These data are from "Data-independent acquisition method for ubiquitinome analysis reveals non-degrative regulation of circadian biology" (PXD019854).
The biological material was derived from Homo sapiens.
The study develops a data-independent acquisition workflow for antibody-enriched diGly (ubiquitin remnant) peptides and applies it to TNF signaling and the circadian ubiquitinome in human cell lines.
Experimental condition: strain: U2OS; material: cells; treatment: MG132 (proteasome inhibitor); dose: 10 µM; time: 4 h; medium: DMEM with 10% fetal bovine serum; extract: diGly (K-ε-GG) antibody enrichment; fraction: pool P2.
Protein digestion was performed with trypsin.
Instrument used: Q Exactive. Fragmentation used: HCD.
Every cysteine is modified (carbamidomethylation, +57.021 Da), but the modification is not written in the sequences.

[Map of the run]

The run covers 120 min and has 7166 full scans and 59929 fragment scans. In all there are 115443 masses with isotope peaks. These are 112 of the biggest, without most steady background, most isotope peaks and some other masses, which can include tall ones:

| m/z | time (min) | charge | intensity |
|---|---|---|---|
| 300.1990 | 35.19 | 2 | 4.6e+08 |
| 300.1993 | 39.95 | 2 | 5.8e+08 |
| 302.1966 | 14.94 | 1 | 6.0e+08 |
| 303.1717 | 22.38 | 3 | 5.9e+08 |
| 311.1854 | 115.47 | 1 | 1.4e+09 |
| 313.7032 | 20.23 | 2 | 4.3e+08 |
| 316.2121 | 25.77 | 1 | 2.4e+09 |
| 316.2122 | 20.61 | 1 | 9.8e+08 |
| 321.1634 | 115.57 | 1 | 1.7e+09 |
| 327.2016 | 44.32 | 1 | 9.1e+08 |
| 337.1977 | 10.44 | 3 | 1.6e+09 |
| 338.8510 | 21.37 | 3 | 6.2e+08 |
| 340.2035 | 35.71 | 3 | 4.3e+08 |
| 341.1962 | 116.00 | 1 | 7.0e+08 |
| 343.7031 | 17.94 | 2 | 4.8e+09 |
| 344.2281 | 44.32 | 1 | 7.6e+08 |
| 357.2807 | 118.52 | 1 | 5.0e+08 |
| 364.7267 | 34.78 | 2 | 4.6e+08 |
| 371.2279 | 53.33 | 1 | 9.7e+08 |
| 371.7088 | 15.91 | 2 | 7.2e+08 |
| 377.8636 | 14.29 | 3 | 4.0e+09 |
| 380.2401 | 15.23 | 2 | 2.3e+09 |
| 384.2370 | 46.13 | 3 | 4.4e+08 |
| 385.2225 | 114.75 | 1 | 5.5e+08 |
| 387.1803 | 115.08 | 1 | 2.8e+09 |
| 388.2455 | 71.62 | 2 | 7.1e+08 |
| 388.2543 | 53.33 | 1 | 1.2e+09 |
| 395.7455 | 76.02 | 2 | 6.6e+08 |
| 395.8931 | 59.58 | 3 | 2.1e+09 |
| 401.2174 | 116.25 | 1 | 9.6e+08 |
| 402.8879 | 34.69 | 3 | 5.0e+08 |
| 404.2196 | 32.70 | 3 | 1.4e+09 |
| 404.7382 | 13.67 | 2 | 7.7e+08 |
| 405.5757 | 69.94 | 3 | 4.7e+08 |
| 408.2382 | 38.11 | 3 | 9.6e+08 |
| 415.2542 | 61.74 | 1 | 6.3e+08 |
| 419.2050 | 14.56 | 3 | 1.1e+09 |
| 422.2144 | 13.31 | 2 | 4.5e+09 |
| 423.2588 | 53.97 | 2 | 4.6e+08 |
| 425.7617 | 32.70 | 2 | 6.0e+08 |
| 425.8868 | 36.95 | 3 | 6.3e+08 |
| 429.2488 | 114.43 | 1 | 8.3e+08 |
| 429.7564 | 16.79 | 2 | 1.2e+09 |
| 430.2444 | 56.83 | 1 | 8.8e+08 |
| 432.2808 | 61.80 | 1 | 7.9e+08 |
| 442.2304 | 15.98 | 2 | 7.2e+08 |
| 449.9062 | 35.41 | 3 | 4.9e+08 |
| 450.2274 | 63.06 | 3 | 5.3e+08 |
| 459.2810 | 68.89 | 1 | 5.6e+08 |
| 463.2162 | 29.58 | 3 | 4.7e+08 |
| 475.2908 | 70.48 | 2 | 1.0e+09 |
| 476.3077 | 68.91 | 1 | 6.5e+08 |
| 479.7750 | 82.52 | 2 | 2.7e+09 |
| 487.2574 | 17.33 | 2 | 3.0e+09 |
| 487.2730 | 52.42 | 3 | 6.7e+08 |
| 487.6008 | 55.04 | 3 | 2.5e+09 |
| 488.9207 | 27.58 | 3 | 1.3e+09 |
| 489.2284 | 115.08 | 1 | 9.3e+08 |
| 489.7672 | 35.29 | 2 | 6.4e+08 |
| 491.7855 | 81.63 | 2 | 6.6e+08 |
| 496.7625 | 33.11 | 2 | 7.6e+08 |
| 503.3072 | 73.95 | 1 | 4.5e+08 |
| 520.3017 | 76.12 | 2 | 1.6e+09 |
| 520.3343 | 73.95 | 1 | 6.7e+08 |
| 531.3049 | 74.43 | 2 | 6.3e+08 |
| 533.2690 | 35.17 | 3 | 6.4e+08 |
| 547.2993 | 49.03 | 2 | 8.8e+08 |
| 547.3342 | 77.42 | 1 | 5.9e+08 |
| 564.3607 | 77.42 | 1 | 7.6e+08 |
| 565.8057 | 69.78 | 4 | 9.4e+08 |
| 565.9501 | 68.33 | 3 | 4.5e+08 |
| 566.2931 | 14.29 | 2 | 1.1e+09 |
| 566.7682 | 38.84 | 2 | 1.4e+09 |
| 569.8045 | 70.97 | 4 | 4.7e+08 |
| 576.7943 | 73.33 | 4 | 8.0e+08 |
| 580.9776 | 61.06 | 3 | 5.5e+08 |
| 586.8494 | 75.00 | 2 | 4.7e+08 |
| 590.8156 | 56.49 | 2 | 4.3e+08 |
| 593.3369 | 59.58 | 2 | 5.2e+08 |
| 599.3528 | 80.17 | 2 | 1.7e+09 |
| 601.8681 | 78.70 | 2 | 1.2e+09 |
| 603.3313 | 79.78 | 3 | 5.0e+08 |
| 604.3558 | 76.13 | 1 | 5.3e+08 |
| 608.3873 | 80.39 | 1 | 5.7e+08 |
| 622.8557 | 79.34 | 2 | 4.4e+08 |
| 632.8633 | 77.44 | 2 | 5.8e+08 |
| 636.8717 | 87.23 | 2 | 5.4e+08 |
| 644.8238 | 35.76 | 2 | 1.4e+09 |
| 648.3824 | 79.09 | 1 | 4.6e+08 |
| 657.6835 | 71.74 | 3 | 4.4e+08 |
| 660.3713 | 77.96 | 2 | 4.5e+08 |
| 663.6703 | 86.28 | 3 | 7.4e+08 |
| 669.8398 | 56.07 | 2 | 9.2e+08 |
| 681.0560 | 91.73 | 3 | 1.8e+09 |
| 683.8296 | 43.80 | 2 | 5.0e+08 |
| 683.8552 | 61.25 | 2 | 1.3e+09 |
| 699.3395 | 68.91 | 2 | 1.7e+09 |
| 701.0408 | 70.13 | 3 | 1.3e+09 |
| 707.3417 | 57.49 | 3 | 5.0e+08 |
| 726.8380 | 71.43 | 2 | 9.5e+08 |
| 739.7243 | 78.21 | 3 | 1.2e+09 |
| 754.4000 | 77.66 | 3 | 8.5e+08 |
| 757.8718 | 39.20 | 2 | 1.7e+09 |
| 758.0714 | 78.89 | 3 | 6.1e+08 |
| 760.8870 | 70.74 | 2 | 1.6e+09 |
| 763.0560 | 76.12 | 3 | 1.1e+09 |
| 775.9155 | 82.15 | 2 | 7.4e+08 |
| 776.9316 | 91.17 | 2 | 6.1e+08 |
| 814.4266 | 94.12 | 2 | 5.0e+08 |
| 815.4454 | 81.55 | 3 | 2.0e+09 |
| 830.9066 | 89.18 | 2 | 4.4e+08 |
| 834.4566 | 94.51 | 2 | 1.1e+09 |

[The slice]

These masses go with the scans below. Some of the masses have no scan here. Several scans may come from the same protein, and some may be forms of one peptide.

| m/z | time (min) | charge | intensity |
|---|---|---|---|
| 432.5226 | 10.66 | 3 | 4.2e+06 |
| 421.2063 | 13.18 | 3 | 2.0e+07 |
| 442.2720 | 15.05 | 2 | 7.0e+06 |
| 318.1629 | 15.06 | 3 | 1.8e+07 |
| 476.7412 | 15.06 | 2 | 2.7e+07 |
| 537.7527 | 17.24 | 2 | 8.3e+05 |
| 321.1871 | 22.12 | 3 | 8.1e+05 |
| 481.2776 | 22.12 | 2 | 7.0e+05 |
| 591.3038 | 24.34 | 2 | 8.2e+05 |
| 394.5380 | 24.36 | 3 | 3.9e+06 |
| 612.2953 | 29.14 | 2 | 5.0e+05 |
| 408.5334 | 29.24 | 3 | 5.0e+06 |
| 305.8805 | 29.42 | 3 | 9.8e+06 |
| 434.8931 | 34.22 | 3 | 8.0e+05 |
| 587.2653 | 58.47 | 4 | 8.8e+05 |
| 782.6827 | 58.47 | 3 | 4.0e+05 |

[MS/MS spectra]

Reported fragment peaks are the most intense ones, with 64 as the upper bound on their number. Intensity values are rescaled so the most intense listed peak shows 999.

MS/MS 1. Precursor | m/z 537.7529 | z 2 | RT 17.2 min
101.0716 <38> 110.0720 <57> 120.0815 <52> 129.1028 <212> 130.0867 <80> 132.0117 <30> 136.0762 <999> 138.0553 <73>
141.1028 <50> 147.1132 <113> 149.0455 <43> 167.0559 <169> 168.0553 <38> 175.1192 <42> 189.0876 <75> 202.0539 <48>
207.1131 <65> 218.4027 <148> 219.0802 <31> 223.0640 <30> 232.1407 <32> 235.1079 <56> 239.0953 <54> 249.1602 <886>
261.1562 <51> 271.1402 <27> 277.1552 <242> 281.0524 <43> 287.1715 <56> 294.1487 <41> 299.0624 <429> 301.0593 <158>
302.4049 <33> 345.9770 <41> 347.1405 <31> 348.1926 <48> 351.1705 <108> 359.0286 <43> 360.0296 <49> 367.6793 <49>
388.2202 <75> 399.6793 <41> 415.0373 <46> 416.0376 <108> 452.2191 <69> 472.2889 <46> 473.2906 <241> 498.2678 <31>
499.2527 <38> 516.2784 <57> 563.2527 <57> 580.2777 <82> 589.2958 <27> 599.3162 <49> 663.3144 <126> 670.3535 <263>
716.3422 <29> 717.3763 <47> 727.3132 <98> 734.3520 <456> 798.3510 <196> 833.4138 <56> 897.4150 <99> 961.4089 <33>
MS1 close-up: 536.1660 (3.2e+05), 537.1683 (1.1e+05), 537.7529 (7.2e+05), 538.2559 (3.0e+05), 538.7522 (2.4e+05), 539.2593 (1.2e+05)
Likeliest peptide: LYAM(+15.99)QTGM(+15.99)K
Probability correct: 0.99
Competing matches: -
From: Vacuolar protein sorting-associated protein VTA1 homolog (VTA1, Q9NP79)
Peaks accounted for: imm Q 101.0716 | y1-H2O 129.1028 | y1-NH3 130.0867 | imm Y 136.0762 | y1 147.1132 | internal YA-CO 207.1131 | internal AM(+15.99) 219.0802 | internal YA 235.1079 | a2 249.1602 | b2 277.1552 | y3-CH4SO 287.1715 | y2 294.1487 | internal AM(+15.99)Q 347.1405 | b3 348.1926 | y3 351.1705 | y7-CH4SO^2+ 367.6793 | y4-CH4SO 388.2202 | y7^2+ 399.6793 | y4 452.2191 | y5-CH4SO 516.2784 | y5-NH3 563.2527 | y5 580.2777 | y6-CH4SO 663.3144 | y6 727.3132 | y7-CH4SO 734.3520 | y7 798.3510 | y8-CH4SO 897.4150 | y8 961.4089

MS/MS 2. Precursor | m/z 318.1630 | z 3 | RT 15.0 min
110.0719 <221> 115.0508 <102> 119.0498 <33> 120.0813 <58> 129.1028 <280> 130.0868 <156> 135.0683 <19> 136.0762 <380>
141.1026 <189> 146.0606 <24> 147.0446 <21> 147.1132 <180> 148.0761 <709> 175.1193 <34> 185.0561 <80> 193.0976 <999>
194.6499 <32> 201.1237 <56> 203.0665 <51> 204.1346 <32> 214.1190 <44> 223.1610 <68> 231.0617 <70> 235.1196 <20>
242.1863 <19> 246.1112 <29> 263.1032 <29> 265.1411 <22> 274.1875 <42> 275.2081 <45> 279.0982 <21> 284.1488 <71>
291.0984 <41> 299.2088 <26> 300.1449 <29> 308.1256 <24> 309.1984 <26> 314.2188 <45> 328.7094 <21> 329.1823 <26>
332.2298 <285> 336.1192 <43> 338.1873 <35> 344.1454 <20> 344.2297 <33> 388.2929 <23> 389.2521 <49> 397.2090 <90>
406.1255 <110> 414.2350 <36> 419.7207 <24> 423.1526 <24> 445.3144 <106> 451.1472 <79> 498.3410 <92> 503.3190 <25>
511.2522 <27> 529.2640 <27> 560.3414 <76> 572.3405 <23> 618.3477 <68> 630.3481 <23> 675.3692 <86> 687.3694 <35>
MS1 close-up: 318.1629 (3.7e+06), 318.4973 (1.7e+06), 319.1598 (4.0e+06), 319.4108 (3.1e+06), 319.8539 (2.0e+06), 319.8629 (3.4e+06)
Likeliest peptide: NDYDGIKK
Probability correct: 0.98
Competing matches: -
From: BRCA2 and CDKN1A-interacting protein (BCCIP, Q9P287)
Peaks accounted for: y1-H2O 129.1028 | y1-NH3 130.0868 | imm Y 136.0762 | y1 147.1132 | y3^2+ 194.6499 | y4^2+ 223.1610 | y2 275.2081 | y3 388.2929 | y7^2+ 419.7207 | y4 445.3144 | y5 560.3414

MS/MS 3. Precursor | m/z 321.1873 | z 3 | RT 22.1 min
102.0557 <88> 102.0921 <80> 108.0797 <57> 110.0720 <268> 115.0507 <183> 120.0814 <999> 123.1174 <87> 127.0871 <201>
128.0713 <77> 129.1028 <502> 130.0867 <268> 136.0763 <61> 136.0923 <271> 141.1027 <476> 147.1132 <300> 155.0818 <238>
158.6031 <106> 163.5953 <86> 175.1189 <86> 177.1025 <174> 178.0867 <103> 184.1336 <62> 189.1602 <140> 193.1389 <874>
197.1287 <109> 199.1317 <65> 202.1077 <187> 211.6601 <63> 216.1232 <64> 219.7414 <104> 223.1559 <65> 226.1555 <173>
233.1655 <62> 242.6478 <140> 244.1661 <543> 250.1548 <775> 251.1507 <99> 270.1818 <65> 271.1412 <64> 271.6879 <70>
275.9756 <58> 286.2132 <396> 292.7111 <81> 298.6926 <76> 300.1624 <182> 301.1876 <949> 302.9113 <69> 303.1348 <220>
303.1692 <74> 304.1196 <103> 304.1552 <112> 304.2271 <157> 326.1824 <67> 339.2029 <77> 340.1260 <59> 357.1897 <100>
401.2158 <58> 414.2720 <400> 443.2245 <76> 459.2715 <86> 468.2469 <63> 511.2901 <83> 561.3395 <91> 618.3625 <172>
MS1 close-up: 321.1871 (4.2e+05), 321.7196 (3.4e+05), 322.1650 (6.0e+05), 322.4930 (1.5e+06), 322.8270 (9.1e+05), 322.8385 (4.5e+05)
Likeliest peptide: K(+114.04)TGFIGPK
Probability correct: 0.99
Competing matches: -
From: Solute carrier family 35 member G1 (SLC35G1, Q2M3R5)
Peaks accounted for: imm F 120.0814 | y1-H2O 129.1028 | y1-NH3 130.0867 | y1 147.1132 | b2-H2O^2+ 163.5953 | y2-H2O 226.1555 | y2 244.1661 | y3 301.1876 | b2-H2O 326.1824 | b3 401.2158 | y4 414.2720 | y5 561.3395 | y6 618.3625

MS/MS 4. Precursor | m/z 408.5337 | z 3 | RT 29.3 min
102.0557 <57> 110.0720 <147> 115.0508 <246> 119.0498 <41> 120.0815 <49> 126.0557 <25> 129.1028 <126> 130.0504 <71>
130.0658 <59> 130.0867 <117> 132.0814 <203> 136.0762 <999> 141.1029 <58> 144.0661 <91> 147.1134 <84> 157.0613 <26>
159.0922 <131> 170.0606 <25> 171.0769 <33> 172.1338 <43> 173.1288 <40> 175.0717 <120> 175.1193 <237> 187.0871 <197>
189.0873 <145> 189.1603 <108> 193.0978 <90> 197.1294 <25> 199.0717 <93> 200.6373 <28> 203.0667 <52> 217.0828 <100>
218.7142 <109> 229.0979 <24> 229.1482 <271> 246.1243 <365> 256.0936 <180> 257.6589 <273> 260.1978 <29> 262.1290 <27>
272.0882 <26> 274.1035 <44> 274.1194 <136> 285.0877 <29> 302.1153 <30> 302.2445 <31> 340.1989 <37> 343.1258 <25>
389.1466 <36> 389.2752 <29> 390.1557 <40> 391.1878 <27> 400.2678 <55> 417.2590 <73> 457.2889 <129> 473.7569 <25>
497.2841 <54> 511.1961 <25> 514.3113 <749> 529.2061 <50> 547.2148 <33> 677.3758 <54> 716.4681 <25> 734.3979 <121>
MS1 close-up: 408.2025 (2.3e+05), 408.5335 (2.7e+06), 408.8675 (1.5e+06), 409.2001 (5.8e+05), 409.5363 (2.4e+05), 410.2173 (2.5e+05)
Likeliest peptide: SWDTGYPK(+114.04)R
Probability correct: 0.99
Competing matches: -
From: Noelin-2 (OLFM2, O95897)
Peaks accounted for: imm Y 136.0762 | imm W 159.0922 | y1 175.1193 | internal DT-CO 189.0873 | internal DT-H2O 199.0717 | internal DT 217.0828 | a2 246.1243 | internal DTG-H2O 256.0936 | y3^2+ 257.6589 | internal DTG 274.1035 | b2 274.1194 | internal WD 302.1153 | internal PK(+114.04) 340.1989 | b3 389.1466 | y2 417.2590 | y3-NH3 497.2841 | y3 514.3113 | b5-H2O 529.2061 | b5 547.2148 | y4 677.3758 | y5 734.3979

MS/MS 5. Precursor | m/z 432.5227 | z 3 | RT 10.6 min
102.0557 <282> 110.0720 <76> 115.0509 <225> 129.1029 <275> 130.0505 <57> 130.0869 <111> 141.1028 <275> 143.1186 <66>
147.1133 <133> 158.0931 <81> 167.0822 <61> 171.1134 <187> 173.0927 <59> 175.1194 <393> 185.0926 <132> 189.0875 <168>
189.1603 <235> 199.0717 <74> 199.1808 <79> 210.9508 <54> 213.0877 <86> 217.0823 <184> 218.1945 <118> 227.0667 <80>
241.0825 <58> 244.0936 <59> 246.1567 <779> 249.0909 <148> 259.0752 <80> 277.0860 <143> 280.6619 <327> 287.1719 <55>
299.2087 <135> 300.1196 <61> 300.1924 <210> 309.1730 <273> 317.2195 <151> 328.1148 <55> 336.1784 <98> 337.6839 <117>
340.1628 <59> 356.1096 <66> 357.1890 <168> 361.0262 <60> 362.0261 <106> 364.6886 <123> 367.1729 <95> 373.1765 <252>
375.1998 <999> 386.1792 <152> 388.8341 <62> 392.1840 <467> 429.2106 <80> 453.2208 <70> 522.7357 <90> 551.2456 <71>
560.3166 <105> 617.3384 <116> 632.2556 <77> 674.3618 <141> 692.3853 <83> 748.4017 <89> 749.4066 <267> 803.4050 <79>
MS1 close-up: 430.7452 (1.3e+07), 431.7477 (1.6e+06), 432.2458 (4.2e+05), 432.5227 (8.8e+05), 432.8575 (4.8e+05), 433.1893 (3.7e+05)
Likeliest peptide: M(+15.99)ESEEGK(+114.04)EAR
Probability correct: 0.99
Competing matches: -
From: Protein PML (PML, P29590)
Peaks accounted for: imm E 102.0557 | y1-NH3 158.0931 | y1 175.1194 | b2-CH4SO 213.0877 | y2 246.1567 | a2 249.0909 | b2-H2O 259.0752 | b2 277.0860 | b3-CH4SO 300.1196 | y4^2+ 309.1730 | y5^2+ 337.6839 | y3-H2O 357.1890 | y3 375.1998 | internal EGK(+114.04) 429.2106 | y4 617.3384 | y5 674.3618 | y6 803.4050

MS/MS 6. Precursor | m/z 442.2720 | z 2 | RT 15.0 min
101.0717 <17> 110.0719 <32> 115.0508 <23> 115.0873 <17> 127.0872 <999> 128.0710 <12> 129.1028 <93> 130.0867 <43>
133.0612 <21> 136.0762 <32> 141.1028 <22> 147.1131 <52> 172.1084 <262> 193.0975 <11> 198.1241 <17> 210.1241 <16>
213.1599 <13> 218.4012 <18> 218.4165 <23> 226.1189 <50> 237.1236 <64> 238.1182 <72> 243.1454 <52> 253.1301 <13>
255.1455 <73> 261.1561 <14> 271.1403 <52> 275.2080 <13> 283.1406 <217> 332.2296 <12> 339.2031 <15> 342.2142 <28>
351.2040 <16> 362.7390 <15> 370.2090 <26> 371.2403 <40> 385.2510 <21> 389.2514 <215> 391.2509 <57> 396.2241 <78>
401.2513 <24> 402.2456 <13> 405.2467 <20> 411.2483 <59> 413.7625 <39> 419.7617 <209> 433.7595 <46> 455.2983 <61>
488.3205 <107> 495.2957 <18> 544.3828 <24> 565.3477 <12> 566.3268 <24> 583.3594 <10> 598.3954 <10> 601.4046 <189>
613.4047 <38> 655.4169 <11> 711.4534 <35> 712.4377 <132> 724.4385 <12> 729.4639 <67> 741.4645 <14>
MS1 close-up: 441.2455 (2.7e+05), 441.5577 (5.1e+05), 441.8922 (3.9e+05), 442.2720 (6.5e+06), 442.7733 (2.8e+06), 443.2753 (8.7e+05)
Likeliest peptide: ANPLVK(+114.04)K
Probability correct: 0.45
Competing matches: -
From: Fibrosin-1-like protein (FBRSL1, Q9HCM7), if the peptide is right
Peaks accounted for: y1-H2O 129.1028 | y1-NH3 130.0867 | y1 147.1131 | a3 255.1455 | b3 283.1406 | y2-H2O 371.2403 | y2 389.2514 | b4 396.2241 | precursor-NH3^2+ 433.7595 | internal LVK(+114.04) 455.2983 | y3 488.3205 | b5 495.2957 | y4 601.4046

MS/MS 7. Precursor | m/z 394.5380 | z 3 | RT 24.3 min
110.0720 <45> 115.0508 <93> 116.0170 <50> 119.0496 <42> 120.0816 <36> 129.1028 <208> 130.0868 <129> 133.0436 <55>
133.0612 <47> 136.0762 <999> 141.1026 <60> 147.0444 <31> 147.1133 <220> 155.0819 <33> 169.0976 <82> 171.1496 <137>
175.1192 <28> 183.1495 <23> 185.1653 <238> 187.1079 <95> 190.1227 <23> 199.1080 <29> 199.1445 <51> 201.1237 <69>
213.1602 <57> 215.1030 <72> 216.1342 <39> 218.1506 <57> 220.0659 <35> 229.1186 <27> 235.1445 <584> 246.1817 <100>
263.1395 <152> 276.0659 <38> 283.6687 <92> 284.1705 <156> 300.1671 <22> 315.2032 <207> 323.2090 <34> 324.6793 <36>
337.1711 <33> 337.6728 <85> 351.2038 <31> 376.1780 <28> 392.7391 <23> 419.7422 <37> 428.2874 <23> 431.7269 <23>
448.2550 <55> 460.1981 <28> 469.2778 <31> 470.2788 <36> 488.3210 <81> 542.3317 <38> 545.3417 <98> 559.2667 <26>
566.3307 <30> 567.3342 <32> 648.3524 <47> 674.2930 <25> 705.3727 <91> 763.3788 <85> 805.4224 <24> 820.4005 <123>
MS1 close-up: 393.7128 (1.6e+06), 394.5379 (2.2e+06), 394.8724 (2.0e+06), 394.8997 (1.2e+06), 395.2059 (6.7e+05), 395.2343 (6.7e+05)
Likeliest peptide: YVVDCGK(+114.04)VK
Probability correct: 0.99
Competing matches: -
From: Probable ATP-dependent RNA helicase DHX37 (DHX37, Q8IY37)
Peaks accounted for: y1-H2O 129.1028 | y1-NH3 130.0868 | imm C(cam) 133.0436 | imm Y 136.0762 | y1 147.1133 | internal VV-CO 171.1496 | internal VD-CO 187.1079 | internal VV 199.1445 | internal VD 215.1030 | a2 235.1445 | y2 246.1817 | b2 263.1395 | internal DC 276.0659 | internal GK(+114.04) 300.1671 | internal CGK(+114.04) 460.1981 | y3 488.3210 | y4 545.3417 | internal CGK(+114.04)V 559.2667 | y5 705.3727 | y6 820.4005

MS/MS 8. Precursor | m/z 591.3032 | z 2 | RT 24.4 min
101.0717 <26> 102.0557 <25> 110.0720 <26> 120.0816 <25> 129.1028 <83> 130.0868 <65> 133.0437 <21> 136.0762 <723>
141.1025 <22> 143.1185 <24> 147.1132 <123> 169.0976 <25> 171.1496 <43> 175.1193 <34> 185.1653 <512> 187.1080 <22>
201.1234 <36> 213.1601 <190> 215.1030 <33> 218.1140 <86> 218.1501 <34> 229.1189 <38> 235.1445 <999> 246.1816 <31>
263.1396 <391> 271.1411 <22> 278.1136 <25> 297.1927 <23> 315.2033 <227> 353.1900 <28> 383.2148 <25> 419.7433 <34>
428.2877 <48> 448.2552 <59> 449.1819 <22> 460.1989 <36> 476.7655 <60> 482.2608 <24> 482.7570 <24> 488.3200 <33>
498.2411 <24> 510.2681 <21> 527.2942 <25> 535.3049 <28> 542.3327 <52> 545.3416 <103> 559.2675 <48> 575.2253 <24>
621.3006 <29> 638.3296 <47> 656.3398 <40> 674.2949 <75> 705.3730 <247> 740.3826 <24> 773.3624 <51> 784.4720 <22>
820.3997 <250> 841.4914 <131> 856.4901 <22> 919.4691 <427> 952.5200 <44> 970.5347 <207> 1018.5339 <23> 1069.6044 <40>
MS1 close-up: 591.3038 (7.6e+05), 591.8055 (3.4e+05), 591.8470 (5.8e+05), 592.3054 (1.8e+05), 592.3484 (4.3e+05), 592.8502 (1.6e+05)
Same neutral mass as scan 7, at another charge and at about the same time. Recurring here: that scan's b2, y1, y2, y3, y4, y5 and y6.
Likeliest peptide: YVVDCGK(+114.04)VK
Probability correct: 0.99
Competing matches: -
From: Probable ATP-dependent RNA helicase DHX37 (DHX37, Q8IY37)
Peaks accounted for: y1-H2O 129.1028 | y1-NH3 130.0868 | imm C(cam) 133.0437 | imm Y 136.0762 | y1 147.1132 | internal VD-CO 187.1080 | internal VD 215.1030 | a2 235.1445 | y2 246.1816 | b2 263.1396 | y5^2+ 353.1900 | b7-NH3^2+ 460.1989 | y3 488.3200 | y4 545.3416 | internal CGK(+114.04)V 559.2675 | internal DCGK(+114.04) 575.2253 | y5 705.3730 | y6 820.3997 | y7 919.4691 | y8 1018.5339

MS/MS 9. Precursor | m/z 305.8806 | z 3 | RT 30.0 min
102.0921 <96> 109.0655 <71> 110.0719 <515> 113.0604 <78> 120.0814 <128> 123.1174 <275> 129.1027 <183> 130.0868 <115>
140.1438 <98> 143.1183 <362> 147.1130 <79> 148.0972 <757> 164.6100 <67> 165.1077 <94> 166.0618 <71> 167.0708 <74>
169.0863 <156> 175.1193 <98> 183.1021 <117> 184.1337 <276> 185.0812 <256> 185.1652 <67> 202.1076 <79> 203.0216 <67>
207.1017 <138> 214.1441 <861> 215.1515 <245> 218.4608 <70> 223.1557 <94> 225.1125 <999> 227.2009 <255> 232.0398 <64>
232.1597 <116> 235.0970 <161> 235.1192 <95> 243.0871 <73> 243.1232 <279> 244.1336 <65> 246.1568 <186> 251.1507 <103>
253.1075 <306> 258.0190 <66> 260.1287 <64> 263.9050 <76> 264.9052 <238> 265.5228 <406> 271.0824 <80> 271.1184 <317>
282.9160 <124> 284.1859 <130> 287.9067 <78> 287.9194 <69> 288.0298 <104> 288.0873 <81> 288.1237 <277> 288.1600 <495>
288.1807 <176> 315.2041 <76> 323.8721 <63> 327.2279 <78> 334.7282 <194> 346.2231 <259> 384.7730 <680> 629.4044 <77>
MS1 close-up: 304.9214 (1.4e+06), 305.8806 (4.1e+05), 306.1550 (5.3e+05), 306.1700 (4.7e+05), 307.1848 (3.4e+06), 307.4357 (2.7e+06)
Likeliest peptide: unidentified

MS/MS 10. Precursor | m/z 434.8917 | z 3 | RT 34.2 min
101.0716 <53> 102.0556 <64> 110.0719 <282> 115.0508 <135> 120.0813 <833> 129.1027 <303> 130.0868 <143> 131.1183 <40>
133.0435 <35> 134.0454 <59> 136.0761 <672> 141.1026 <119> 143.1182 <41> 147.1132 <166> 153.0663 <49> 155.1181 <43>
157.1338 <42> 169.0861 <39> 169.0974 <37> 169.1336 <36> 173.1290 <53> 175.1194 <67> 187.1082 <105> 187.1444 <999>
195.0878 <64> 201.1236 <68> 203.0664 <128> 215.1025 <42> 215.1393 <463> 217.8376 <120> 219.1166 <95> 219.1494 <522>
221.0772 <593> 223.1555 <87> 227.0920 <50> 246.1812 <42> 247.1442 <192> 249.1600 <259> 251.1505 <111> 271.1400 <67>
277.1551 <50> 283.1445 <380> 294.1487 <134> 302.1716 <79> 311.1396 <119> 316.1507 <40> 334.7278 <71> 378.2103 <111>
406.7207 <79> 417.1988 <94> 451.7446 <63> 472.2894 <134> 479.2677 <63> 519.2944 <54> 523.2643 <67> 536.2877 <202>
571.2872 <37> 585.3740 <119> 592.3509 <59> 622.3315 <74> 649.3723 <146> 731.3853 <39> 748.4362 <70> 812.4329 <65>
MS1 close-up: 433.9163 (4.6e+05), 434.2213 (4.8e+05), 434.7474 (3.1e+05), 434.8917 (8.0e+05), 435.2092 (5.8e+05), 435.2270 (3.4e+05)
Likeliest peptide: no confident match

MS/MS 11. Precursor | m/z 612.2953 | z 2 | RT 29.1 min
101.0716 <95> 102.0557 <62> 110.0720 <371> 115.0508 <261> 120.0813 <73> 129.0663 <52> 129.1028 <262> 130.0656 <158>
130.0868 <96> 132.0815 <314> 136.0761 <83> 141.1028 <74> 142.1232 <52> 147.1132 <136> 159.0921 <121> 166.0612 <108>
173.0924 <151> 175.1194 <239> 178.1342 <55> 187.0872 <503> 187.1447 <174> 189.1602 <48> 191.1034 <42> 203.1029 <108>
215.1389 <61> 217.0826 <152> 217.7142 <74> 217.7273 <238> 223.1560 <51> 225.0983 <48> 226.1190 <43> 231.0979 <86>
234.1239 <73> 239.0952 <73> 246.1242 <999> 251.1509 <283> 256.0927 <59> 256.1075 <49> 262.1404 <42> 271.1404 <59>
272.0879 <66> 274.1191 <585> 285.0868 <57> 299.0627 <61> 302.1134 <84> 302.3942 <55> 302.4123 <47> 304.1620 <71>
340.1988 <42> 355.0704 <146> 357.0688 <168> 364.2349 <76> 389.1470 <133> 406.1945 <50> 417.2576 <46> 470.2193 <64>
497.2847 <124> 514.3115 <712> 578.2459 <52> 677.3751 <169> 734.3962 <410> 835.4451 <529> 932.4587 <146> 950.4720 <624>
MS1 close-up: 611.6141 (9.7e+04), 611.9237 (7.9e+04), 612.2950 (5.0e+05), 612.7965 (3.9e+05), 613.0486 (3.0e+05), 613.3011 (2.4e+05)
The same neutral mass as scan 4, in a different charge state and at about the same time. Recurring here: scan 4's b2, b3, y1, y2, y3, y4 and y5.
Likeliest peptide: SWDTGYPK(+114.04)R
Probability correct: 0.99
Competing matches: -
From: Noelin-2 (OLFM2, O95897)
Peaks accounted for: imm Y 136.0761 | imm W 159.0921 | y1 175.1194 | internal DT 217.0826 | a2 246.1242 | b2-H2O 256.1075 | b2 274.1191 | internal WD 302.1134 | internal PK(+114.04) 340.1988 | b3 389.1470 | y2 417.2576 | y3-NH3 497.2847 | y3 514.3115 | y4 677.3751 | y5 734.3962 | y6 835.4451 | y7-H2O 932.4587 | y7 950.4720

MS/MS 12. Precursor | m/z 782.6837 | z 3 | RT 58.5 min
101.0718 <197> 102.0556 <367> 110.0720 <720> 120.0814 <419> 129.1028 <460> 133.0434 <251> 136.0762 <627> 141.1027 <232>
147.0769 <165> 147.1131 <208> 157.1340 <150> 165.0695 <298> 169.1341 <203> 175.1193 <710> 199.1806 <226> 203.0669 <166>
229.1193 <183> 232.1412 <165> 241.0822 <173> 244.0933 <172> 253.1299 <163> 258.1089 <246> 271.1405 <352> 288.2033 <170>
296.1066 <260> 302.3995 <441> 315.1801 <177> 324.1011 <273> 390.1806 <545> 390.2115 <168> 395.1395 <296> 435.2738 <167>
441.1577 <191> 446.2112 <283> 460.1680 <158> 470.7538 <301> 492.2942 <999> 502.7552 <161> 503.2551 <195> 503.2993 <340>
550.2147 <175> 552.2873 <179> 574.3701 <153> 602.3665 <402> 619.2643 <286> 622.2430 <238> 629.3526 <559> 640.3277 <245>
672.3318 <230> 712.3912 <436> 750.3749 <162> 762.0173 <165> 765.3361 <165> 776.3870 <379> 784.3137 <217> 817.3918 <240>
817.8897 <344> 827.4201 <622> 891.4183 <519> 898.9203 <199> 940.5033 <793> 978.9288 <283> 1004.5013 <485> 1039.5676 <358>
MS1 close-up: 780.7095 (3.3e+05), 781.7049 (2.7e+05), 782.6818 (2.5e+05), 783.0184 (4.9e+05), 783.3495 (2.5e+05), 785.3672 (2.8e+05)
Likeliest peptide: M(+15.99)K(+114.04)CYASDQEVLDM(+15.99)HGFLR
Probability correct: 0.99
Competing matches: -
From: Protein PML (PML, P29590)
Peaks accounted for: imm Q 101.0718 | imm E 102.0556 | imm H 110.0720 | imm F 120.0814 | imm C(cam) 133.0434 | imm Y 136.0762 | y1 175.1193 | internal SD 203.0669 | internal EV 229.1193 | internal DQ 244.0933 | internal QE 258.1089 | y2 288.2033 | internal CY-CO 296.1066 | y5^2+ 315.1801 | internal CY 324.1011 | b2 390.1806 | internal CYA 395.1395 | y3 435.2738 | y7^2+ 446.2112 | internal SDQE 460.1680 | y8-CH4SO^2+ 470.7538 | y4 492.2942 | y8^2+ 502.7552 | y8^2+ isotope 503.2551 | b3 550.2147 | y9^2+ 552.2873 | b9^2+ 622.2430 | y5 629.3526 | y11-NH3^2+ 672.3318 | y6-CH4SO 712.3912 | y6 776.3870 | b5 784.3137 | y14^2+ 817.3918 | y14^2+ isotope 817.8897 | y7-CH4SO 827.4201 | y7 891.4183 | y15^2+ 898.9203 | y8-CH4SO 940.5033 | y16^2+ 978.9288 | y8 1004.5013 | y9-CH4SO 1039.5676

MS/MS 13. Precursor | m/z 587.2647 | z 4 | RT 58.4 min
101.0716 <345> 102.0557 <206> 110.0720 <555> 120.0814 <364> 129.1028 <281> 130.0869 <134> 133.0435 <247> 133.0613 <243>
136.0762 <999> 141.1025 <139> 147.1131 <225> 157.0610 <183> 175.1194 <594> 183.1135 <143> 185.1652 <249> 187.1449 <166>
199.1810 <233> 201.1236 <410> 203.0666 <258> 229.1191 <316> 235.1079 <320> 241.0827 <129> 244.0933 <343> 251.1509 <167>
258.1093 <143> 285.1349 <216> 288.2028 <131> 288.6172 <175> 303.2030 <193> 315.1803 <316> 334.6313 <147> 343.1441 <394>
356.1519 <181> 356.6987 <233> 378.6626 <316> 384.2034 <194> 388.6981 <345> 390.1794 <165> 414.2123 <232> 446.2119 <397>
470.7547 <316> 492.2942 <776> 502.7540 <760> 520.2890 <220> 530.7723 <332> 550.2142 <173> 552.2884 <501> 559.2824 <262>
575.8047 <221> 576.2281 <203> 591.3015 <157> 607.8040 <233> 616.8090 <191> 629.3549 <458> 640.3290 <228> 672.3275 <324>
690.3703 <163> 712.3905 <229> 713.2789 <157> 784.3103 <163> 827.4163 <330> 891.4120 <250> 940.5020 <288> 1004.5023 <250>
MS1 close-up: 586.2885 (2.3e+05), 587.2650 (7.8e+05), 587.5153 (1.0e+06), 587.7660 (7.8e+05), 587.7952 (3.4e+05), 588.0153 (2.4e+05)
Same neutral mass as scan 12, in a different charge state and at about the same time. Shared peaks include that scan's y4, y5, y5^2+, y7, y7^2+, y8, y8^2+ and y9^2+.
Likeliest peptide: M(+15.99)K(+114.04)CYASDQEVLDM(+15.99)HGFLR
Probability correct: 0.99
Competing matches: -
From: Protein PML (PML, P29590)
Peaks accounted for: imm Q 101.0716 | imm E 102.0557 | imm H 110.0720 | imm F 120.0814 | imm C(cam) 133.0435 | imm Y 136.0762 | y1 175.1194 | internal EV-CO 201.1236 | internal SD 203.0666 | internal EV 229.1191 | internal YA 235.1079 | internal DQ 244.0933 | internal QE 258.1093 | y2 288.2028 | y5^2+ 315.1803 | y6-CH4SO^2+ 356.6987 | y6^2+ 388.6981 | b2 390.1794 | y7-CH4SO^2+ 414.2123 | y7^2+ 446.2119 | y8-CH4SO^2+ 470.7547 | y4 492.2942 | y8^2+ 502.7540 | y9-CH4SO^2+ 520.2890 | b3 550.2142 | y9^2+ 552.2884 | y10-H2O^2+ 607.8040 | y10^2+ 616.8090 | y5 629.3549 | y11-NH3^2+ 672.3275 | y6-CH4SO 712.3905 | b4 713.2789 | b5 784.3103 | y7-CH4SO 827.4163 | y7 891.4120 | y8-CH4SO 940.5020 | y8 1004.5023

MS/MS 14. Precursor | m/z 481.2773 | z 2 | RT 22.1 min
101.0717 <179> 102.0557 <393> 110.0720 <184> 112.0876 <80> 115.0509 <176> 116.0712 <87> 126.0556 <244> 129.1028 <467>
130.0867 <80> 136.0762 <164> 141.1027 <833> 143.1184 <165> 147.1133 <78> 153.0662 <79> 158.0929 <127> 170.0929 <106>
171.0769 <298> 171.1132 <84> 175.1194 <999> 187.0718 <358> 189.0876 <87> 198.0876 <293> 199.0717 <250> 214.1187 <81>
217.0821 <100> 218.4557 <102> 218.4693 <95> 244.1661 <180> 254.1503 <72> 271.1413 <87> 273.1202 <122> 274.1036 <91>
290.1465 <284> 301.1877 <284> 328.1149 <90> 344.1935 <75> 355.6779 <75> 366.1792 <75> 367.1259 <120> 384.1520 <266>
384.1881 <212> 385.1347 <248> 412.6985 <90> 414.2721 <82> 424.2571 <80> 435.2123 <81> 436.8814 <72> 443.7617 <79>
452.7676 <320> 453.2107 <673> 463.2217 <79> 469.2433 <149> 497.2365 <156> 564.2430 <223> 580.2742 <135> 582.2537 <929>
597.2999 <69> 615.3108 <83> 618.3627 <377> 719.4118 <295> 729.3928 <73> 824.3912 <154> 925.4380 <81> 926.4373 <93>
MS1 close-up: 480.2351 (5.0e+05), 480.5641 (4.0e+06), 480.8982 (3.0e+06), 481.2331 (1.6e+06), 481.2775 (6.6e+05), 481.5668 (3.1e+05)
Same neutral mass as scan 3, at another charge and at about the same time. The peaks in common include that scan's y1, y2, y3, y4 and y6.
Likeliest peptide: K(+114.04)TGFIGPK
Probability correct: 0.90
Competing matches: -
From: Solute carrier family 35 member G1 (SLC35G1, Q2M3R5)
Peaks accounted for: y1-H2O 129.1028 | y1-NH3 130.0867 | y1 147.1133 | y2 244.1661 | y3 301.1877 | b2 344.1935 | b3-NH3 384.1881 | y4 414.2721 | y6 618.3627 | y7 719.4118

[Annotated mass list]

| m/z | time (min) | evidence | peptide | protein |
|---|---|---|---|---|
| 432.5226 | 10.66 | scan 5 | M(+15.99)ESEEGK(+114.04)EAR | PML |
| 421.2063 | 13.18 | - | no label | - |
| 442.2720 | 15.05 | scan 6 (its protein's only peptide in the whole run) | ANPLVK(+114.04)K (only a guess) | FBRSL1, if the peptide is right (rests on one peptide) |
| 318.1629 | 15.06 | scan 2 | NDYDGIKK | BCCIP |
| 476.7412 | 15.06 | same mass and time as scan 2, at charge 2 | NDYDGIKK | BCCIP |
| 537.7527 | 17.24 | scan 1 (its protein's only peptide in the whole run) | LYAM(+15.99)QTGM(+15.99)K | VTA1 (rests on one peptide) |
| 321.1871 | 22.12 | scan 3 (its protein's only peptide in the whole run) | K(+114.04)TGFIGPK | SLC35G1 (rests on one peptide) |
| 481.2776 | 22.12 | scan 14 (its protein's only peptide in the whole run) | K(+114.04)TGFIGPK | SLC35G1 (rests on one peptide) |
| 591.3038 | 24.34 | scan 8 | YVVDCGK(+114.04)VK | DHX37 |
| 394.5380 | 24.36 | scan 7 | YVVDCGK(+114.04)VK | DHX37 |
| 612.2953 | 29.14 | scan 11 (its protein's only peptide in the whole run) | SWDTGYPK(+114.04)R | OLFM2 (rests on one peptide) |
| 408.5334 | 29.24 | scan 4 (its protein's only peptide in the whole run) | SWDTGYPK(+114.04)R | OLFM2 (rests on one peptide) |
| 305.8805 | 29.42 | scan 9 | no label | - |
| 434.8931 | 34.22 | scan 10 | no label | - |
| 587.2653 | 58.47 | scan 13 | M(+15.99)K(+114.04)CYASDQEVLDM(+15.99)HGFLR | PML |
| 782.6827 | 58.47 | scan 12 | M(+15.99)K(+114.04)CYASDQEVLDM(+15.99)HGFLR | PML |

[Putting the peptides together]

- Scans 5, 12 and 13: 2 peptides of Protein PML (PML, P29590). These scans cover residues 336-353 and 491-500 of its 882 residues.